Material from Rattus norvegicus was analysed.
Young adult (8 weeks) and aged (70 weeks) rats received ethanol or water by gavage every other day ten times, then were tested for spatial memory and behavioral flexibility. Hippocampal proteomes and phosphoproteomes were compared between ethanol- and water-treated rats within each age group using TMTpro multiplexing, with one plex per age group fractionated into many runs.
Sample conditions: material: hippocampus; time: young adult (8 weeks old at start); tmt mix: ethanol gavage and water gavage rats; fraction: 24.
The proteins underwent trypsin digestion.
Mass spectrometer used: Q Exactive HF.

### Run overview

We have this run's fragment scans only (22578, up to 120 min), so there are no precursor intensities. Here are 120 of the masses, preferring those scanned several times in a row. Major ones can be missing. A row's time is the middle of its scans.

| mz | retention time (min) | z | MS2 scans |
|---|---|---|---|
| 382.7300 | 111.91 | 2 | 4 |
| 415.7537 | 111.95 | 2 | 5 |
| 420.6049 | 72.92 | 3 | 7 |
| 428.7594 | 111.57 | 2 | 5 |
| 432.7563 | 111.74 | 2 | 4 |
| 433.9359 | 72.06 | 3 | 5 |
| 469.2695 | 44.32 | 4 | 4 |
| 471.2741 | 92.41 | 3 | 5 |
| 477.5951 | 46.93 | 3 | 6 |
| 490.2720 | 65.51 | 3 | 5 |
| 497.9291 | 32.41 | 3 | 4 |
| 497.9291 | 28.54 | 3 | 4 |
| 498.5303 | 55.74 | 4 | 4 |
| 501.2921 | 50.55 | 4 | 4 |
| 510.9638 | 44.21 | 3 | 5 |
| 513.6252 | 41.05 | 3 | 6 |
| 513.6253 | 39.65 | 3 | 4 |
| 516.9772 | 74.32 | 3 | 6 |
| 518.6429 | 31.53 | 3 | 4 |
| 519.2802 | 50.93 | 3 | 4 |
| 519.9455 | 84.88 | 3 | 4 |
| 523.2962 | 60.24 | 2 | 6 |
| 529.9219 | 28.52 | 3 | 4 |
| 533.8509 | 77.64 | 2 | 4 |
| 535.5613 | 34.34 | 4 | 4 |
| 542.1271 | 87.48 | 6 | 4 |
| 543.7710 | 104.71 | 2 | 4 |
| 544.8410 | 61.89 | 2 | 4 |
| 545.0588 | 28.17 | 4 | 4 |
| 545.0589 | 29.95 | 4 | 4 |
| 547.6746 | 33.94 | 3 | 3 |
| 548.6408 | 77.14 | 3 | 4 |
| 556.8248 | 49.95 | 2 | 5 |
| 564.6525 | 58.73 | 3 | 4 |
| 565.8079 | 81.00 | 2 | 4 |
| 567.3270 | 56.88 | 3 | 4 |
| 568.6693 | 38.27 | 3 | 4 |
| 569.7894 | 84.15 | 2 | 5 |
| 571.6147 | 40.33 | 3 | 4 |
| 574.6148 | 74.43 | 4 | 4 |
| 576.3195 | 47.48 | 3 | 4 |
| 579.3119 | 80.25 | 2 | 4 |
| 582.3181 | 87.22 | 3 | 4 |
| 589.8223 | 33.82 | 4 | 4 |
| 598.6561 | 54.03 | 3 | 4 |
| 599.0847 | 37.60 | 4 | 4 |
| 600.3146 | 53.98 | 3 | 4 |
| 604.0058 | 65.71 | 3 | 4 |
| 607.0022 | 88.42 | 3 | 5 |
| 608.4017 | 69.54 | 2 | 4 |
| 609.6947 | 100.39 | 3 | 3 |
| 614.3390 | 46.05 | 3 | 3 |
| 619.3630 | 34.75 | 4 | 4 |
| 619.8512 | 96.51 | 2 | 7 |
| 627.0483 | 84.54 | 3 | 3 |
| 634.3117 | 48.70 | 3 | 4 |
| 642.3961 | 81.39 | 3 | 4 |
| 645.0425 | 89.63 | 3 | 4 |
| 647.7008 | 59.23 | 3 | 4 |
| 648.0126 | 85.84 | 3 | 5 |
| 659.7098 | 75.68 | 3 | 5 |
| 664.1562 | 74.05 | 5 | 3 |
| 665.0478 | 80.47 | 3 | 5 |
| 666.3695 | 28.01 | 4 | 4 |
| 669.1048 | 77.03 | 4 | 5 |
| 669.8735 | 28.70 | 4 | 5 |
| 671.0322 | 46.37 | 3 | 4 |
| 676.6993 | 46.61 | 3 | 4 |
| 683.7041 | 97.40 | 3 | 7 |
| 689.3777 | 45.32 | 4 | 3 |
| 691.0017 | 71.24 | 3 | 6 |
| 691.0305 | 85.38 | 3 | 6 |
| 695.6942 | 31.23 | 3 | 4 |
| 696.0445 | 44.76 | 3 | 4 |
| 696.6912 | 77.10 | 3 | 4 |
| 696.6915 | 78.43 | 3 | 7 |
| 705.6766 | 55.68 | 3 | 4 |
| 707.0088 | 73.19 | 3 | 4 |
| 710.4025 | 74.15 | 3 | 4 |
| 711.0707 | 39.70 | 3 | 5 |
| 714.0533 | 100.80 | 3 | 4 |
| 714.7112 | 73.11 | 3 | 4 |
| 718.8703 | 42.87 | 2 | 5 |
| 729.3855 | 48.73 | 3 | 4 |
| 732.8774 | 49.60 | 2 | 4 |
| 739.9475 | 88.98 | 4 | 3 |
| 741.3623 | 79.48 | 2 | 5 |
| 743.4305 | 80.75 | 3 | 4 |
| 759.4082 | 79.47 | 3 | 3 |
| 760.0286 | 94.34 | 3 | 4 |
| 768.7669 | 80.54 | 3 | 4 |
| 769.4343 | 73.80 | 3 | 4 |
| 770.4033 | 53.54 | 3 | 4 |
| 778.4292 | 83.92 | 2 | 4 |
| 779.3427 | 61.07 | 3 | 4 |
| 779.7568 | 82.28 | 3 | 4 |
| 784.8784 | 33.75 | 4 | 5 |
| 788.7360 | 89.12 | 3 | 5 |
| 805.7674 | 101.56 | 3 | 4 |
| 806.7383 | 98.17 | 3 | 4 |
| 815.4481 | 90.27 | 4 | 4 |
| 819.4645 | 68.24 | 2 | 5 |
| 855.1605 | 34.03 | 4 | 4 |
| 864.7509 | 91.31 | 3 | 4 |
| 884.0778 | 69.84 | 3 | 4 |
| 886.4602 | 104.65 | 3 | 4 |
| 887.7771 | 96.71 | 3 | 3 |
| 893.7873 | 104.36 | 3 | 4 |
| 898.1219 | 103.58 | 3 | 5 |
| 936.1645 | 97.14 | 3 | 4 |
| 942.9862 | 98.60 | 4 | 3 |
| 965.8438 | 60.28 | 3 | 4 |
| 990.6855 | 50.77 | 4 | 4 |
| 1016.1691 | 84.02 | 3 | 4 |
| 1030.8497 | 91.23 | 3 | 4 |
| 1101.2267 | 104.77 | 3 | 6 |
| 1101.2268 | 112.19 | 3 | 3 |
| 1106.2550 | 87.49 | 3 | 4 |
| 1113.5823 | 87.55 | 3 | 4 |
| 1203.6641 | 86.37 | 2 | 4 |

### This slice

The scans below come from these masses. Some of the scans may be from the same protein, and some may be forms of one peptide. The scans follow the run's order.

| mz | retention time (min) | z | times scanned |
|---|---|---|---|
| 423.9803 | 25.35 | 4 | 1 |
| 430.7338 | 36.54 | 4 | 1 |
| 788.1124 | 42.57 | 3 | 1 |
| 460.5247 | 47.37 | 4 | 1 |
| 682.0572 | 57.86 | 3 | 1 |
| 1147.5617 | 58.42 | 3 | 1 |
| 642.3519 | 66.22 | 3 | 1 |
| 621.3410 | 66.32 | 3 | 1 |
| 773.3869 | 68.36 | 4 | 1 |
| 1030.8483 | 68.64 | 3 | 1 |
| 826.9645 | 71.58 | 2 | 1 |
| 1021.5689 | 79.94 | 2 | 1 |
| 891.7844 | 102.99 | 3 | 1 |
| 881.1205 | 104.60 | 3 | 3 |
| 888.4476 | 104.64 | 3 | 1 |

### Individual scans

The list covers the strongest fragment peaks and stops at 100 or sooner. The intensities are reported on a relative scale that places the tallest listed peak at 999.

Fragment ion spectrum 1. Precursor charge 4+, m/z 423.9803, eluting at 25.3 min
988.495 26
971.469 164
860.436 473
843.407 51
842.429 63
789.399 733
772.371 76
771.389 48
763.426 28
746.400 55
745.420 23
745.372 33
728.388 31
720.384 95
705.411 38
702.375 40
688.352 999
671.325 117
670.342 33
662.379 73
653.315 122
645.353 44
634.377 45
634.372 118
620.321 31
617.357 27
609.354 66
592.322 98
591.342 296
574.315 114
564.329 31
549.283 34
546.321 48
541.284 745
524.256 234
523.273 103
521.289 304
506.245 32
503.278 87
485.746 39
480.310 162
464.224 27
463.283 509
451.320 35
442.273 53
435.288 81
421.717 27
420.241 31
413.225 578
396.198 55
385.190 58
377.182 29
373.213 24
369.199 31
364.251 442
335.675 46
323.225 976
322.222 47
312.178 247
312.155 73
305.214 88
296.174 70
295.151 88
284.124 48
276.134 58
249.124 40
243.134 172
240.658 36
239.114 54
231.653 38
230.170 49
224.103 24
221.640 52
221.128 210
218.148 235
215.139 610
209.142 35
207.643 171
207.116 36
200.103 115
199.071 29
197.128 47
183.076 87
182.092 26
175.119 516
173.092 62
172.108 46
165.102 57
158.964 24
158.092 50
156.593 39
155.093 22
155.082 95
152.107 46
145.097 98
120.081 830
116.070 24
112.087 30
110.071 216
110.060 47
Peptide: [TMTpro]-LESAQATFQTHR, very strong
Source protein: Arfaptin-2 (Arfip2, Q6AY65)
Fragment matches: 688.35 = y5; 120.08 = Imm-F; 541.28 = y4; 789.40 = y6; 413.23 = y3; 175.12 = y1; 860.44 = y7; 312.18 = y2; 524.26 = y4-NH3; 110.07 = Imm-H; 221.13 = internal TF-CO; 971.47 = y8-NH3; 634.37 = b3; 671.33 = y5-NH3; 200.10 = internal AQ; 523.27 = y4-H2O; 145.10 = internal AT-CO; 155.08 = internal AT-H2O; 305.21 = cleaved tag; 295.15 = y2-NH3; 772.37 = y6-NH3; 842.43 = y7-H2O; 173.09 = internal AT; 276.13 = internal FQ; 396.20 = y3-NH3; 239.11 = internal TH; 843.41 = y7-NH3; 158.09 = y1-NH3; 771.39 = y6-H2O; 172.11 = internal AQ-CO; 335.68 = y5-H2O^2+; 249.12 = internal TF; 156.59 = y2^2+; 485.75 = y8-H2O^2+; 705.41 = b4; 207.12 = y3^2+; 670.34 = y5-H2O; 112.09 = Imm-R-NH3; 377.18 = internal TFQ; 421.72 = y7-H2O^2+; 988.50 = y8

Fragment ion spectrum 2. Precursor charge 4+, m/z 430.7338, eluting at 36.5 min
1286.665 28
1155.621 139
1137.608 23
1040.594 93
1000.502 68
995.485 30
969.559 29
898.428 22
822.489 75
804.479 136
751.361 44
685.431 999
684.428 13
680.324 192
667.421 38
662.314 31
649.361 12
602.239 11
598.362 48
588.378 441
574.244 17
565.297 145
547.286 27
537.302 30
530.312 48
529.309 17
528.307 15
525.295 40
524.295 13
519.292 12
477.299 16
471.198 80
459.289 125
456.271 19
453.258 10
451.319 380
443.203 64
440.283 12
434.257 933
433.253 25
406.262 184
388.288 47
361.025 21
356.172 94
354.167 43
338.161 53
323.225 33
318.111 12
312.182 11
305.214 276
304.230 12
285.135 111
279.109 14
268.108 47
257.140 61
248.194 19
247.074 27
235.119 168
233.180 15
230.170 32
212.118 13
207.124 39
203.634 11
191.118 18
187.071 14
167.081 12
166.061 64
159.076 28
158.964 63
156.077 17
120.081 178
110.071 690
Peptide: [TMTpro]-EMDAFHPHK[TMTpro], very strong
Source protein: Nidogen 1 (Nid1, F1LM84)
Fragment matches: 685.43 = y3; 434.26 = b1; 110.07 = Imm-H; 588.38 = y2; 451.32 = y1; 305.21 = cleaved tag; 680.32 = b3; 406.26 = a1; 120.08 = Imm-F; 235.12 = internal HP; 565.30 = b2; 1155.62 = y7; 804.48 = y4-H2O; 285.14 = internal FH; 356.17 = internal AFH; 1040.59 = y6; 471.20 = internal DAFH; 822.49 = y4; 257.14 = internal FH-CO; 751.36 = b4; 207.12 = internal HP-CO; 667.42 = y3-H2O; 662.31 = b3-H2O; 537.30 = a2; 969.56 = y5; 159.08 = internal DA-CO; 1286.67 = y8; 247.07 = internal MD; 547.29 = b2-H2O; 1137.61 = y7-H2O; 898.43 = b5; 187.07 = internal DA; 318.11 = internal MDA

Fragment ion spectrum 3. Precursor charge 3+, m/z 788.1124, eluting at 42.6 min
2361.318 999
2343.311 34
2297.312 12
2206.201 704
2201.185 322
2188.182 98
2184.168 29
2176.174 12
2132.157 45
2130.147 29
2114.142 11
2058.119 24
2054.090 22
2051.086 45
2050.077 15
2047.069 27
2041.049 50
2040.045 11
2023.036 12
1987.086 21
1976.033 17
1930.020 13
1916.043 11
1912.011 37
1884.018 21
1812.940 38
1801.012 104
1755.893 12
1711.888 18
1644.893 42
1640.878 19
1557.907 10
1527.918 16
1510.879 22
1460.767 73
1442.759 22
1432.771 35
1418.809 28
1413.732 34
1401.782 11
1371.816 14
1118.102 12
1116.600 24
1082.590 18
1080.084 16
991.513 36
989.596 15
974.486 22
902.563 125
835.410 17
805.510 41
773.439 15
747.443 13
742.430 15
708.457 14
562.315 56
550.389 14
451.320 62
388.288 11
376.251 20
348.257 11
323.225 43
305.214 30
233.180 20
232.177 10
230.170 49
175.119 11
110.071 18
Peptide: [TMTpro]-AADSGERPLATSPPGTVK[TMTpro], very strong
Source protein: WIZ zinc finger (Wiz, A0A8I5ZPR7)
Fragment matches: 902.56 = y6; 1801.01 = y15; 1460.77 = b12; 451.32 = y1; 562.32 = b3; 805.51 = y5; 1812.94 = b16; 1912.01 = b17; 991.51 = b7; 1432.77 = a12; 305.21 = cleaved tag; 1442.76 = b12-H2O; 1510.88 = y12-NH3; 974.49 = b7-NH3; 1884.02 = a17; 1987.09 = y17; 376.25 = b1; 1711.89 = b15; 835.41 = b6; 1527.92 = y12; 989.60 = y7; 1371.82 = y11; 550.39 = y2; 708.46 = y4; 1916.04 = y16; 348.26 = a1

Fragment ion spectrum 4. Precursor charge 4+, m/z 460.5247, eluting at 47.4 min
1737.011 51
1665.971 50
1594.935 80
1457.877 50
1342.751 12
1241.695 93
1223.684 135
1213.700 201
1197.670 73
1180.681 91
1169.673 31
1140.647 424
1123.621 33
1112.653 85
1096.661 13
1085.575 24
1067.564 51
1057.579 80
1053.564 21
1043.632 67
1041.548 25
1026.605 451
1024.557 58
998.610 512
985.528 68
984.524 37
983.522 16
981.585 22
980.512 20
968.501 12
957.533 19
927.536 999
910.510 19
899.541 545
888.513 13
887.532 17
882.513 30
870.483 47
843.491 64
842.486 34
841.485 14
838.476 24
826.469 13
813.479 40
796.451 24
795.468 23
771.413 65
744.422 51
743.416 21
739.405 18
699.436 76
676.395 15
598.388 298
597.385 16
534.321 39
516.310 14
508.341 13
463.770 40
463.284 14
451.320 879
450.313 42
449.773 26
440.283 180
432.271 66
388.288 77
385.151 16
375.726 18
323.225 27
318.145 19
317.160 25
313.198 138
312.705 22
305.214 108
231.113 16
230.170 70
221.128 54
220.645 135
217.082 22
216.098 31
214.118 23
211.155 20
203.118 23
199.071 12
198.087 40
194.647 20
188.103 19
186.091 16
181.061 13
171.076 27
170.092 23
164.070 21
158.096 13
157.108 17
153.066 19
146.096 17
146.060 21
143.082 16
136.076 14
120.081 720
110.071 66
Peptide: [TMTpro]-RVGFYVNTFK[TMTpro], very strong
Source protein: Amphiphysin (Amph, O08838)
Fragment matches: 927.54 = b5; 451.32 = y1; 120.08 = Imm-F; 899.54 = a5; 998.61 = a6; 1026.61 = b6; 1140.65 = b7; 598.39 = y2; 1213.70 = a8; 1223.68 = b8-H2O; 305.21 = cleaved tag; 1241.70 = b8; 1112.65 = a7; 699.44 = y3; 813.48 = y4; 198.09 = internal NT-H2O; 1123.62 = b7-NH3; 216.10 = internal NT; 796.45 = y4-NH3; 795.47 = y4-H2O; 214.12 = internal VN; 188.10 = internal NT-CO; 910.51 = b5-NH3; 136.08 = Imm-Y

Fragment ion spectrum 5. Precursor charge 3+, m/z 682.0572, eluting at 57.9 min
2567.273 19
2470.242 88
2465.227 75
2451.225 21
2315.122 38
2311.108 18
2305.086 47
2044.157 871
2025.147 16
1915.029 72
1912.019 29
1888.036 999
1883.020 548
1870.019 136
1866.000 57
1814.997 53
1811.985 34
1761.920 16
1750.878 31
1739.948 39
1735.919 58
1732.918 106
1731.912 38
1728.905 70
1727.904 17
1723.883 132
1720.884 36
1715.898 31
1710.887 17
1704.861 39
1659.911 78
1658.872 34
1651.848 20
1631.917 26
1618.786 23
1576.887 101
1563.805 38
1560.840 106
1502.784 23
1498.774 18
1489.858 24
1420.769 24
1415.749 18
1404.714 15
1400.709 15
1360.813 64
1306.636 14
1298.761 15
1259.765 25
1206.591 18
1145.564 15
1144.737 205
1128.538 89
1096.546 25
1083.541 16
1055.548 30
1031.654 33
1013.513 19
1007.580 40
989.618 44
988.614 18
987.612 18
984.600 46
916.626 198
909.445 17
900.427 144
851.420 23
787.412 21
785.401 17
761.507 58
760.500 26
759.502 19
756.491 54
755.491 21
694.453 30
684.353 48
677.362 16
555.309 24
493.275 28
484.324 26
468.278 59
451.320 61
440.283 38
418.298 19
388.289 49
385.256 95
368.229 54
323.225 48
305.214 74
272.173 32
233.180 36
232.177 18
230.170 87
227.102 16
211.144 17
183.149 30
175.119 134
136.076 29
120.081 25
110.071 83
Peptide: [TMTpro]-YSETDLDK[TMTpro]VPLR, very strong
Source protein: RCG57798, isoform CRA_a (rCG_57798, A6JHL9)
Fragment matches: 2044.16 = precursor; 1144.74 = y7; 916.63 = y5; 900.43 = b5; 175.12 = y1; 1560.84 = b8; 1576.89 = y11; 385.26 = y3; 1128.54 = b7; 1659.91 = b9; 305.21 = cleaved tag; 1360.81 = y9; 468.28 = b1; 368.23 = y3-NH3; 684.35 = b3; 1739.95 = b10-NH3; 440.28 = a1; 1031.65 = y6; 136.08 = Imm-Y; 484.32 = y4; 1631.92 = a9; 1259.77 = y8; 555.31 = b2; 1489.86 = y10; 1013.51 = b6; 785.40 = b4

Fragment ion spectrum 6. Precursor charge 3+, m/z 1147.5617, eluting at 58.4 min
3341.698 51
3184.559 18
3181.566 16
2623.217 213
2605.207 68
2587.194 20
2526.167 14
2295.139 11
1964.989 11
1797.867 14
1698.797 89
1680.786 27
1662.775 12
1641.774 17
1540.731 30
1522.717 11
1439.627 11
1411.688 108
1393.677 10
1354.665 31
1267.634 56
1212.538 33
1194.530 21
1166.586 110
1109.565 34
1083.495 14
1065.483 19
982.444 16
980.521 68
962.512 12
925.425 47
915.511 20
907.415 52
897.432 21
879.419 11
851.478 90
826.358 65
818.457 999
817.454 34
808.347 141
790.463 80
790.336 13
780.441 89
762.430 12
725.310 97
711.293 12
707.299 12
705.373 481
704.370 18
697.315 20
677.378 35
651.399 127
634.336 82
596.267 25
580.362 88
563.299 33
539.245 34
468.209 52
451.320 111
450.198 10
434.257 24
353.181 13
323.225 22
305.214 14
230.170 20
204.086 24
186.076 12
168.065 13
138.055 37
Peptide: [TMTpro]-EEAAIPPGTDAGETVGTEGSTGEEAEAEK[TMTpro], very strong
Source protein: Amphiphysin (Amph, O08838)
Fragment matches: 818.46 = b5; 705.37 = b4; 2623.22 = y24; 651.40 = y3; 451.32 = y1; 1166.59 = y8; 1411.69 = y11; 851.48 = y5; 1698.80 = y14; 780.44 = y4; 580.36 = y2; 634.34 = b3; 790.46 = a5; 2605.21 = y24-H2O; 980.52 = y6; 1267.63 = y9; 468.21 = internal PPGTD; 677.38 = a4; 1109.57 = y7; 539.25 = internal PPGTDA; 563.30 = b2; 1354.67 = y10; 1540.73 = y12; 1680.79 = y14-H2O; 434.26 = b1; 915.51 = b6; 1641.77 = y13; 305.21 = cleaved tag; 1797.87 = y15; 2526.17 = y23; 353.18 = internal PPGT; 962.51 = y6-H2O; 762.43 = y4-H2O; 1522.72 = y12-H2O; 1393.68 = y11-H2O

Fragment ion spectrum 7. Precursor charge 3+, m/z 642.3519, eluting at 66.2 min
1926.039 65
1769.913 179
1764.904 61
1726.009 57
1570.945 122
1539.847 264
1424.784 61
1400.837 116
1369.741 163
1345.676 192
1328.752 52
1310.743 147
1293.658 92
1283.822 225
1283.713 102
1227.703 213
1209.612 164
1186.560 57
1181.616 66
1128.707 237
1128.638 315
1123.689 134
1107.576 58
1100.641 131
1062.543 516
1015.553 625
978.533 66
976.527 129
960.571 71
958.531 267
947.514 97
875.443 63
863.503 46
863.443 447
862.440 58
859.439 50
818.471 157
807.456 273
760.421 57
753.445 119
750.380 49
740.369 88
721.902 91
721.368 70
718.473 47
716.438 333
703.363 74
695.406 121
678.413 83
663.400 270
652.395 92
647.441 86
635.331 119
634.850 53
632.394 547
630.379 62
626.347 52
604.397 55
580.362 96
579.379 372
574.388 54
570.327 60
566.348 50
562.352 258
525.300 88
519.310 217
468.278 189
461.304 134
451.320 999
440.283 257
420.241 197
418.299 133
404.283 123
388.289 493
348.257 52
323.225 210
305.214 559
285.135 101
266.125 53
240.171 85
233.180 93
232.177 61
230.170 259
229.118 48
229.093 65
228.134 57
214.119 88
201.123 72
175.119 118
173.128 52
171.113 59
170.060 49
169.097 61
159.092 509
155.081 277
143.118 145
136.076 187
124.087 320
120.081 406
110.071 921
Peptide: [TMTpro]-DVLWEDFHQK[TMTpro], very strong
Source protein: Amphiphysin (Amph, O08838)
Fragment matches: 451.32 = y1; 110.07 = Imm-H; 305.21 = cleaved tag; 632.39 = b3; 1062.54 = b6; 159.09 = Imm-W; 120.08 = Imm-F; 579.38 = y2; 716.44 = y3; 562.35 = y2-NH3; 519.31 = b2; 420.24 = b1; 1209.61 = b7; 818.47 = b4; 947.51 = b5; 1293.66 = y7; 978.53 = y5; 1181.62 = a7; 1107.58 = y6; 604.40 = a3; 863.50 = y4

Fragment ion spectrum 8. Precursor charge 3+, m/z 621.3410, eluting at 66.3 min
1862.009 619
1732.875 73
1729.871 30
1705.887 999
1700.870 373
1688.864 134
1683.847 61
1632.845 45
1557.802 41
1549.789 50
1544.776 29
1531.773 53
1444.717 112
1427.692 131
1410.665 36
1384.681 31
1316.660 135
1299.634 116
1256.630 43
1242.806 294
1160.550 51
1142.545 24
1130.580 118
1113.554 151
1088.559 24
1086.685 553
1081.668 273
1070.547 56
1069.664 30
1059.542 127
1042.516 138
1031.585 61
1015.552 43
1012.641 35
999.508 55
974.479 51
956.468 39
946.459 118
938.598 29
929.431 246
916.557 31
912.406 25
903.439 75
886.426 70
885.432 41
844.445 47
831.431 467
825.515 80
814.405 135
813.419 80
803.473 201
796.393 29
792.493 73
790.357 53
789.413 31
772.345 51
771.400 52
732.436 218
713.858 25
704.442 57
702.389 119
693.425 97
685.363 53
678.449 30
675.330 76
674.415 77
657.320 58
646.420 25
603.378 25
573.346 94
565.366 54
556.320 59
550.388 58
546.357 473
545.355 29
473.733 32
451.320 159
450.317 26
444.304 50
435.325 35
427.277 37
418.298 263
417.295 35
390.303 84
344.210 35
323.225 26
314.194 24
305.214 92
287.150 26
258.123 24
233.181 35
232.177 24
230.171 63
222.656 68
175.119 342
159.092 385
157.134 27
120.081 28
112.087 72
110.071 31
Peptide: [TMTpro]-LQWAIDEEELRR, very strong
Source protein: RCG57798, isoform CRA_a (rCG_57798, A6JHL9)
Fragment matches: 1862.01 = precursor; 546.36 = b2; 831.43 = y6; 159.09 = Imm-W; 175.12 = y1; 418.30 = b1; 929.43 = y7-NH3; 732.44 = b3; 803.47 = b4; 1113.55 = y9-NH3; 1042.52 = y8-NH3; 1316.66 = y10; 814.41 = y6-NH3; 1427.69 = y11-NH3; 1059.54 = y8; 702.39 = y5; 946.46 = y7; 1130.58 = y9; 1299.63 = y10-NH3; 1444.72 = y11; 573.35 = y4; 305.21 = cleaved tag; 390.30 = a1; 813.42 = y6-H2O; 112.09 = Imm-R-NH3; 222.66 = y3^2+; 1031.59 = b6; 556.32 = y4-NH3; 704.44 = a3; 685.36 = y5-NH3; 444.30 = y3; 844.45 = b11^2+; 427.28 = y3-NH3; 473.73 = y7^2+; 916.56 = b5; 713.86 = y11-H2O^2+; 258.12 = internal WA; 314.19 = y2-NH3

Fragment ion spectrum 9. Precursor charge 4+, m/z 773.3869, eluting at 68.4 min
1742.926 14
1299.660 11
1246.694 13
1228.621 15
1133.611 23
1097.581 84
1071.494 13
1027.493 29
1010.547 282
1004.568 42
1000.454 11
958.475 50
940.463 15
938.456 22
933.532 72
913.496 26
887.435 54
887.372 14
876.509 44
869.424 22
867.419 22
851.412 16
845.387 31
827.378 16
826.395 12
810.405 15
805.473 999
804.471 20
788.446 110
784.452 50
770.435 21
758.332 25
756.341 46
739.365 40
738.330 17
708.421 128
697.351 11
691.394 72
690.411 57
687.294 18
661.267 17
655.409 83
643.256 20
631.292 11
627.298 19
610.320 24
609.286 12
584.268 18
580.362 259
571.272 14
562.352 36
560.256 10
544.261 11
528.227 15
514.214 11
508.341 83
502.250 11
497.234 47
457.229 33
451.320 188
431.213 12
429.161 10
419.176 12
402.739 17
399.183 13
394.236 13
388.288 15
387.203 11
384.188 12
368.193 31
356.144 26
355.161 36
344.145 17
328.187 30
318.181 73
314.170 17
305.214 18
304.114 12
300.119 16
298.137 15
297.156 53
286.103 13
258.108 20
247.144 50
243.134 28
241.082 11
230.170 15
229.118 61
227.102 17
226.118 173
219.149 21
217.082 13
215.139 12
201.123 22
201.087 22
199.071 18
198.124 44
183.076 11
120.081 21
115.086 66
Peptide: IDVESTELASSESPQAAELEAGAPQEK[TMTpro], very strong
Source protein: Amphiphysin (Amph, O08838)
Fragment matches: 805.47 = y4; 580.36 = y2; 451.32 = y1; 226.12 = internal PQ; 708.42 = y3; 788.45 = y4-NH3; 933.53 = y6; 691.39 = y3-NH3; 229.12 = b2; 690.41 = y3-H2O; 887.44 = b8; 297.16 = internal PQA; 958.48 = b9; 497.23 = internal PQAAE; 756.34 = b7-H2O; 198.12 = internal PQ-CO; 876.51 = y5; 1004.57 = y7; 355.16 = internal PQE; 562.35 = y2-H2O; 457.23 = b4; 368.19 = internal PQAA; 328.19 = b3; 1027.49 = b10-H2O; 243.13 = internal EL; 610.32 = internal PQAAEL; 1133.61 = y8; 869.42 = b8-H2O; 201.09 = internal AE; 201.12 = a2; 258.11 = internal QE; 627.30 = b6-H2O; 305.21 = cleaved tag; 199.07 = internal ES-H2O; 344.15 = internal DVE; 314.17 = internal ELA; 940.46 = b9-H2O; 1742.93 = y14; 217.08 = internal ES; 394.24 = y4-H2O^2+; 1246.69 = y9; 286.10 = internal SSE-H2O; 384.19 = internal SPQA; 215.14 = internal EL-CO; 304.11 = internal SSE; 431.21 = internal STEL; 183.08 = internal AE-H2O; 544.26 = b5

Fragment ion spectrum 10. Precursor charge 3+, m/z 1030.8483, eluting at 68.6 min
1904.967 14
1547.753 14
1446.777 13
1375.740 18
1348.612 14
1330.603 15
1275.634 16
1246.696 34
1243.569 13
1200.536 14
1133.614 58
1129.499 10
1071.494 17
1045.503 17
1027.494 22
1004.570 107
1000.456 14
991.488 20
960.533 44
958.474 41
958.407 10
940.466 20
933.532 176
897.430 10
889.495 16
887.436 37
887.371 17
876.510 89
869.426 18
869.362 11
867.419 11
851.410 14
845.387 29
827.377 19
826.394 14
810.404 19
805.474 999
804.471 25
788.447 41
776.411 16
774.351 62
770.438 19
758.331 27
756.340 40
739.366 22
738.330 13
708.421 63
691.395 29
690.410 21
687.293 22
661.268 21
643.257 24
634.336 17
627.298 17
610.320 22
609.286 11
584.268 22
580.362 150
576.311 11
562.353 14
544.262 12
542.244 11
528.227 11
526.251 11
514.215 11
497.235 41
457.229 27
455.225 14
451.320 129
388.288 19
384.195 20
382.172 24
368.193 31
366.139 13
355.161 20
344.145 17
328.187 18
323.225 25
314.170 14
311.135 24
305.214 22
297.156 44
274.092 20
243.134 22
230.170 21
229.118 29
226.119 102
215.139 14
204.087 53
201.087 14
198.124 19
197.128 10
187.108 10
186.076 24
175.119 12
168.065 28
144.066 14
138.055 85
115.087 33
The same neutral mass as scan 9, in a different charge state and at about the same time. Shared peaks include scan 9's y2, y3, y4, y5, y6, y7, y8 and y9.
Peptide: IDVESTELASSESPQAAELEAGAPQEK[TMTpro], very strong
Source protein: Amphiphysin (Amph, O08838)
Fragment matches: 805.47 = y4; 933.53 = y6; 580.36 = y2; 451.32 = y1; 1004.57 = y7; 226.12 = internal PQ; 876.51 = y5; 708.42 = y3; 774.35 = b7; 1133.61 = y8; 297.16 = internal PQA; 788.45 = y4-NH3; 958.47 = b9; 497.24 = internal PQAAE; 756.34 = b7-H2O; 887.44 = b8; 1246.70 = y9; 368.19 = internal PQAA; 691.40 = y3-NH3; 229.12 = b2; 457.23 = b4; 610.32 = internal PQAAEL; 1027.49 = b10-H2O; 305.21 = cleaved tag; 243.13 = internal EL; 690.41 = y3-H2O; 940.47 = b9-H2O; 355.16 = internal PQE; 198.12 = internal PQ-CO; 1375.74 = y10; 328.19 = b3; 869.43 = b8-H2O; 1045.50 = b10; 627.30 = b6-H2O; 344.15 = internal DVE; 1330.60 = b13-H2O; 201.09 = internal AE; 562.35 = y2-H2O; 215.14 = internal EL-CO; 314.17 = internal ELA; 1348.61 = b13; 1446.78 = y11; 1243.57 = b12-H2O; 544.26 = b5; 526.25 = b5-H2O

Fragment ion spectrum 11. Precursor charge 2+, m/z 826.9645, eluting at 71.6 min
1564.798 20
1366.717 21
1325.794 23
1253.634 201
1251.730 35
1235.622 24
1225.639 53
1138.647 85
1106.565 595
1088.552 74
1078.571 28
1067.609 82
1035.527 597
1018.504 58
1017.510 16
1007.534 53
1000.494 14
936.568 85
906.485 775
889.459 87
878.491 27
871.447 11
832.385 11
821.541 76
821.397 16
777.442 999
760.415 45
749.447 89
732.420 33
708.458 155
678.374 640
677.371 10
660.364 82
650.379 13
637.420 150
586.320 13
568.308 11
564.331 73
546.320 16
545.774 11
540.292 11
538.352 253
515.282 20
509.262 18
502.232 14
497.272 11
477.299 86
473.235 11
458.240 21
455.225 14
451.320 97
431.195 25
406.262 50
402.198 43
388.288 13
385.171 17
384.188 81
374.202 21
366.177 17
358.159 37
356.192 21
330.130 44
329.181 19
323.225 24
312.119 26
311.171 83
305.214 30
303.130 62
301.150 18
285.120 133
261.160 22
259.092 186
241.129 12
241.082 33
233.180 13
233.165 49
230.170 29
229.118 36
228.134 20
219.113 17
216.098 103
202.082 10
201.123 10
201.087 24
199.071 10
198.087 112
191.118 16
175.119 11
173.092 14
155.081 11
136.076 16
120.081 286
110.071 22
Peptide: TNSVIAMDLAVSK[TMTpro], very strong
Source protein: Nidogen 1 (Nid1, F1LM84)
Fragment matches: 538.35 = y2; 708.46 = y4; 637.42 = y3; 285.12 = b3-H2O; 198.09 = b2-H2O; 216.10 = b2; 451.32 = y1; 1138.65 = y8; 936.57 = y6; 1067.61 = y7; 384.19 = b4-H2O; 821.54 = y5; 303.13 = b3; 402.20 = b4; 1251.73 = y9; 305.21 = cleaved tag; 431.20 = internal IAMD; 374.20 = a4; 515.28 = b5; 301.15 = internal NSV; 385.17 = b4-NH3; 586.32 = b6; 497.27 = b5-H2O; 568.31 = b6-H2O; 832.39 = b8; 199.07 = b2-NH3

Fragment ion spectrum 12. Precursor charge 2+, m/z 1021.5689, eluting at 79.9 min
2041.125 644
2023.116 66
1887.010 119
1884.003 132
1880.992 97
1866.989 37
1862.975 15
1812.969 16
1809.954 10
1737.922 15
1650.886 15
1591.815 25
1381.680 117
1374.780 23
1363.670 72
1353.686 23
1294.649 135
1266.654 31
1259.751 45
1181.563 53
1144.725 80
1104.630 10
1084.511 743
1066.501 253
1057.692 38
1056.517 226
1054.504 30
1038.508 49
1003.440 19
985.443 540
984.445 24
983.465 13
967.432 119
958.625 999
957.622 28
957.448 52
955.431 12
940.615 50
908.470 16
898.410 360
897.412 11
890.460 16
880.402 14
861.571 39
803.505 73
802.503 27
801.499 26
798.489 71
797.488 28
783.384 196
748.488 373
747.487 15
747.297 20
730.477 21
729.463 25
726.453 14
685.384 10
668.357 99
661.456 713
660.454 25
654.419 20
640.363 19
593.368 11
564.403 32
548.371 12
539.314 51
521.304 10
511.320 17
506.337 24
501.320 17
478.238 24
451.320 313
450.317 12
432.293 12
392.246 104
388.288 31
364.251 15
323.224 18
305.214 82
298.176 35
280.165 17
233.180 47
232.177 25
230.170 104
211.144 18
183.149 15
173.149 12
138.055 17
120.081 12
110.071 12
Peptide: [TMTpro]-SFEDDSVPLSPLK[TMTpro], very strong
Source protein: Gamma-adducin (Add3, Q62847)
Fragment matches: 958.63 = y6; 1084.51 = b7; 661.46 = y3; 985.44 = b6; 748.49 = y4; 898.41 = b5; 451.32 = y1; 1066.50 = b7-H2O; 1056.52 = a7; 783.38 = b4; 1294.65 = b9; 967.43 = b6-H2O; 1381.68 = b10; 392.25 = b1; 668.36 = b3; 305.21 = cleaved tag; 1144.73 = y8; 1363.67 = b10-H2O; 1181.56 = b8; 957.45 = a6; 539.31 = b2; 940.62 = y6-H2O; 1259.75 = y9; 861.57 = y5; 1057.69 = y7; 298.18 = internal PLS; 564.40 = y2; 1266.65 = a9; 1591.82 = b12; 1353.69 = a10; 1374.78 = y10; 730.48 = y4-H2O; 640.36 = a3; 211.14 = internal PL; 511.32 = a2; 280.17 = internal PLS-H2O; 1650.89 = y12; 183.15 = internal PL-CO; 364.25 = a1; 880.40 = b5-H2O; 120.08 = Imm-F; 521.30 = b2-H2O

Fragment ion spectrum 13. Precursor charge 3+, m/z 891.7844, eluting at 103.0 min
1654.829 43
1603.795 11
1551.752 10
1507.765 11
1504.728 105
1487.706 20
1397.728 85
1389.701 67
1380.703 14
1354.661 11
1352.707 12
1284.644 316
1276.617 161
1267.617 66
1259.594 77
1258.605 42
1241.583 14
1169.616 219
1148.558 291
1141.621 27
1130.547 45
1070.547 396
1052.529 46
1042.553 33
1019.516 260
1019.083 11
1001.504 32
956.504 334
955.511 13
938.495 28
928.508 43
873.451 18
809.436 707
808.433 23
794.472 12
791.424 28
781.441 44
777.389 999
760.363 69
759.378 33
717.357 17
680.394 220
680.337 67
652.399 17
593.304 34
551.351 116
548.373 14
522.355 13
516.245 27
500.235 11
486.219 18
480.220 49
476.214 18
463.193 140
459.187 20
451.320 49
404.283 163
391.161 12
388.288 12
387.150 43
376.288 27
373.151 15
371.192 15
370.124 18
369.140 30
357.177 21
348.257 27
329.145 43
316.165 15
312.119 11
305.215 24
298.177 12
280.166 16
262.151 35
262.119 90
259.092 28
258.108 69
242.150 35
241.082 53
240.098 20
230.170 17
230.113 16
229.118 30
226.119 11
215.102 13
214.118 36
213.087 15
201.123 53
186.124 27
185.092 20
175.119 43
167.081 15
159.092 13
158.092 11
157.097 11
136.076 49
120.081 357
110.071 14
Peptide: [TMTpro]-VFEEFNVDLQEELPSLW[Dioxidation]SR, strong
Source protein: Amphiphysin (Amph, O08838)
Fragment matches: 777.39 = y6; 809.44 = b4; 1070.55 = b6; 120.08 = Imm-F; 956.50 = b5; 1284.64 = b8; 1148.56 = y9; 1019.52 = y8; 680.39 = b3; 1169.62 = b7; 404.28 = b1; 1276.62 = y10; 463.19 = y3-NH3; 551.35 = b2; 1504.73 = y12; 262.12 = internal FN; 1397.73 = b9; 1259.59 = y10-NH3; 258.11 = internal QE; 760.36 = y6-NH3; 680.34 = y5; 1389.70 = y11; 1267.62 = b8-NH3; 201.12 = internal SL; 241.08 = internal EE-H2O; 480.22 = y3; 1052.53 = b6-H2O; 1130.55 = y9-H2O; 781.44 = a4; 175.12 = y1; 928.51 = a5; 329.15 = internal NVD; 387.15 = internal QEE; 1654.83 = b11; 1258.61 = y10-H2O; 214.12 = internal NV; 262.15 = y2; 242.15 = internal LQ; 593.30 = y4; 1042.55 = a6; 759.38 = y6-H2O; 1001.50 = y8-H2O; 369.14 = internal QEE-H2O; 229.12 = internal DL; 938.50 = b5-H2O; 259.09 = internal EE; 791.42 = b4-H2O; 1141.62 = a7; 376.29 = a1; 516.25 = internal PSLW[Dioxidation]; 186.12 = internal NV-CO; 305.22 = cleaved tag; 357.18 = internal DLQ; 1487.71 = y12-NH3; 240.10 = internal QE-H2O; 185.09 = internal PS; 476.21 = internal FNVD; 873.45 = y7-NH3; 486.22 = internal DLQE; 652.40 = a3; 280.17 = internal LPS-H2O; 230.11 = internal QE-CO; 371.19 = internal LQE; 373.15 = internal EFN-H2O; 167.08 = internal PS-H2O; 1380.70 = b9-NH3; 159.09 = Imm-W; 215.10 = internal VD; 391.16 = internal EFN; 298.18 = internal LPS; 1603.80 = y13; 1507.77 = b10-H2O; 158.09 = y1-NH3; 500.24 = internal LQEE; 157.10 = internal PS-CO

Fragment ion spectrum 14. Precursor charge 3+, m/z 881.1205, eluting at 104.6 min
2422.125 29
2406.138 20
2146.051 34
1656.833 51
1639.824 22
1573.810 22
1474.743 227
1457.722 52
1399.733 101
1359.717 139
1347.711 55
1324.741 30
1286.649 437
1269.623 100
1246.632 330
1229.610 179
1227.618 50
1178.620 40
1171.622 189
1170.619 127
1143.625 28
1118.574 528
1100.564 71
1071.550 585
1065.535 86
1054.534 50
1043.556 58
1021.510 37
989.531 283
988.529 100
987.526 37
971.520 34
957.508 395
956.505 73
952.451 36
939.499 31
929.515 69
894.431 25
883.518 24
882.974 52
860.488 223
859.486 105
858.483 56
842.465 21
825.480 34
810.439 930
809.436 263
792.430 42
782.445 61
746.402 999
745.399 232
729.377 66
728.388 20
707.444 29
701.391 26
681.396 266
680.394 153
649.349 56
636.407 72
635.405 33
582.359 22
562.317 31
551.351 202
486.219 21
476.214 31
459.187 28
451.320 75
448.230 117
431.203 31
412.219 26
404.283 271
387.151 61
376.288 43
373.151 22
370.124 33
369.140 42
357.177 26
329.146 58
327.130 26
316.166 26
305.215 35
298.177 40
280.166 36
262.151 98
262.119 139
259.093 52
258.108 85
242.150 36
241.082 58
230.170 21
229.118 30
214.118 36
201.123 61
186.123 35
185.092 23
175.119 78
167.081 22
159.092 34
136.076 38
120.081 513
Relative to scan 13, the neutral mass is about 31.99 Da lighter. Shared peaks include that scan's b1, b2, b3, b4, b5, y1 and y2. Shifted by that mass: scan 13's y3 to 448.23, y6 to 745.40, y8 to 987.53.
Peptide: [TMTpro]-VFEEFNVDLQEELPSLWSR, very strong
Source protein: Amphiphysin (Amph, O08838)
Fragment matches: 120.08 = Imm-F; 404.28 = b1; 809.44 = b4; 745.40 = y6; 551.35 = b2; 680.39 = b3; 448.23 = y3; 262.15 = y2; 175.12 = y1; 956.51 = b5; 387.15 = internal QEE; 329.15 = internal NVD; 858.48 = y7; 376.29 = a1; 369.14 = internal QEE-H2O; 298.18 = internal LPS; 987.53 = y8; 280.17 = internal LPS-H2O; 305.22 = cleaved tag; 159.09 = Imm-W; 431.20 = y3-NH3; 476.21 = internal FNVD; 357.18 = internal DLQ; 316.17 = y5-NH3^2+; 486.22 = internal DLQE

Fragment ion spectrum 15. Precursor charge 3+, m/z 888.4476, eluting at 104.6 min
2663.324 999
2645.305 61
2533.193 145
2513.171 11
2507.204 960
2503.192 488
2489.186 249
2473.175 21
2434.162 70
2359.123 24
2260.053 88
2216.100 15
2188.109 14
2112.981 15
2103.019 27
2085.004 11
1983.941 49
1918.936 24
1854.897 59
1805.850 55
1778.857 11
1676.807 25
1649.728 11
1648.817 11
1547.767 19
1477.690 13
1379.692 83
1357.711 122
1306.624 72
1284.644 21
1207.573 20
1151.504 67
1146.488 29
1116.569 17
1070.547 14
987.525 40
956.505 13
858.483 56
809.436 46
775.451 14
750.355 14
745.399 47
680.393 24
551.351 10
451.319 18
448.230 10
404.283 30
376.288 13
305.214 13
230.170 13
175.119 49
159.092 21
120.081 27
Relative to scan 14, this peptide measures about 21.98 Da heavier. Recurring here: that scan's b3, b4, b5, y1, y3, y6, y7 and y8.
Peptide: [TMTpro]-VFEEFNVDLQEELPSLWSR with a sodium ion in place of a proton (+21.982 Da); the site is not settled, strong
Source protein: Amphiphysin (Amph, O08838)
Fragment matches: 2663.32 = precursor; 1357.71 = y11; 2260.05 = y18; 1306.62 = b8; 1854.90 = y15; 858.48 = y7; 1805.85 = b12; 175.12 = y1; 1983.94 = y16; 745.40 = y6; 809.44 = b4; 987.53 = y8; 404.28 = b1; 120.08 = Imm-F; 2103.02 = b15; 1676.81 = b11; 680.39 = b3; 1918.94 = b13; 159.09 = Imm-W; 1547.77 = b10; 1116.57 = y9; 2216.10 = b16; 2112.98 = y17; 1070.55 = b6; 2188.11 = a16; 376.29 = a1; 956.51 = b5; 1477.69 = y12-NH3; 305.21 = cleaved tag; 2085.00 = b15-H2O; 1648.82 = a11; 551.35 = b2; 448.23 = y3

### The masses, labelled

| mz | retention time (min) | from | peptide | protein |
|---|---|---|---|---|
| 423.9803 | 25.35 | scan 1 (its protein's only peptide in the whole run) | [TMTpro]-LESAQATFQTHR | Arfip2 (rests on one peptide) |
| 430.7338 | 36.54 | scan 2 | [TMTpro]-EMDAFHPHK[TMTpro] | Nid1 |
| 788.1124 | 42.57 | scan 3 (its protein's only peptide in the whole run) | [TMTpro]-AADSGERPLATSPPGTVK[TMTpro] | Wiz (rests on one peptide) |
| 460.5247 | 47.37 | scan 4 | [TMTpro]-RVGFYVNTFK[TMTpro] | Amph |
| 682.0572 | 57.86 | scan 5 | [TMTpro]-YSETDLDK[TMTpro]VPLR | RCG57798, isoform CRA_a (A6JHL9) |
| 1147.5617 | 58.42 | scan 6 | [TMTpro]-EEAAIPPGTDAGETVGTEGSTGEEAEAEK[TMTpro] | Amph |
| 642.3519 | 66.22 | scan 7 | [TMTpro]-DVLWEDFHQK[TMTpro] | Amph |
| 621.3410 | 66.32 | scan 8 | [TMTpro]-LQWAIDEEELRR | RCG57798, isoform CRA_a (A6JHL9) |
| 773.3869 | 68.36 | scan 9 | IDVESTELASSESPQAAELEAGAPQEK[TMTpro] | Amph |
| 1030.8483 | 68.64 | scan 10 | IDVESTELASSESPQAAELEAGAPQEK[TMTpro] | Amph |
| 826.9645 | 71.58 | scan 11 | TNSVIAMDLAVSK[TMTpro] | Nid1 |
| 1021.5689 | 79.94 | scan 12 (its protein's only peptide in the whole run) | [TMTpro]-SFEDDSVPLSPLK[TMTpro] | Add3 (rests on one peptide) |
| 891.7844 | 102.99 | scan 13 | [TMTpro]-VFEEFNVDLQEELPSLW[Dioxidation]SR | Amph |
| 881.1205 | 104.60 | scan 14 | [TMTpro]-VFEEFNVDLQEELPSLWSR | Amph |
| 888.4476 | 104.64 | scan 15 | [TMTpro]-VFEEFNVDLQEELPSLWSR + a sodium ion in place of a proton (+21.982 Da) (site open) | Amph |

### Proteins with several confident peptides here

- Scans 2 and 11: 2 peptides of Nidogen 1 (Nid1, F1LM84). These scans cover residues 1169-1190 of its 1246 residues.
- Scans 4, 6, 7, 9, 10, 13, 14 and 15: 5 peptides of Amphiphysin (Amph, O08838). These scans cover residues 103-112, 179-207, 458-486 and 502-528 of its 683 residues.
- Scans 5 and 8: 2 peptides of RCG57798, isoform CRA_a (rCG_57798, A6JHL9). These scans cover residues 281-292 and 607-618 of its 923 residues.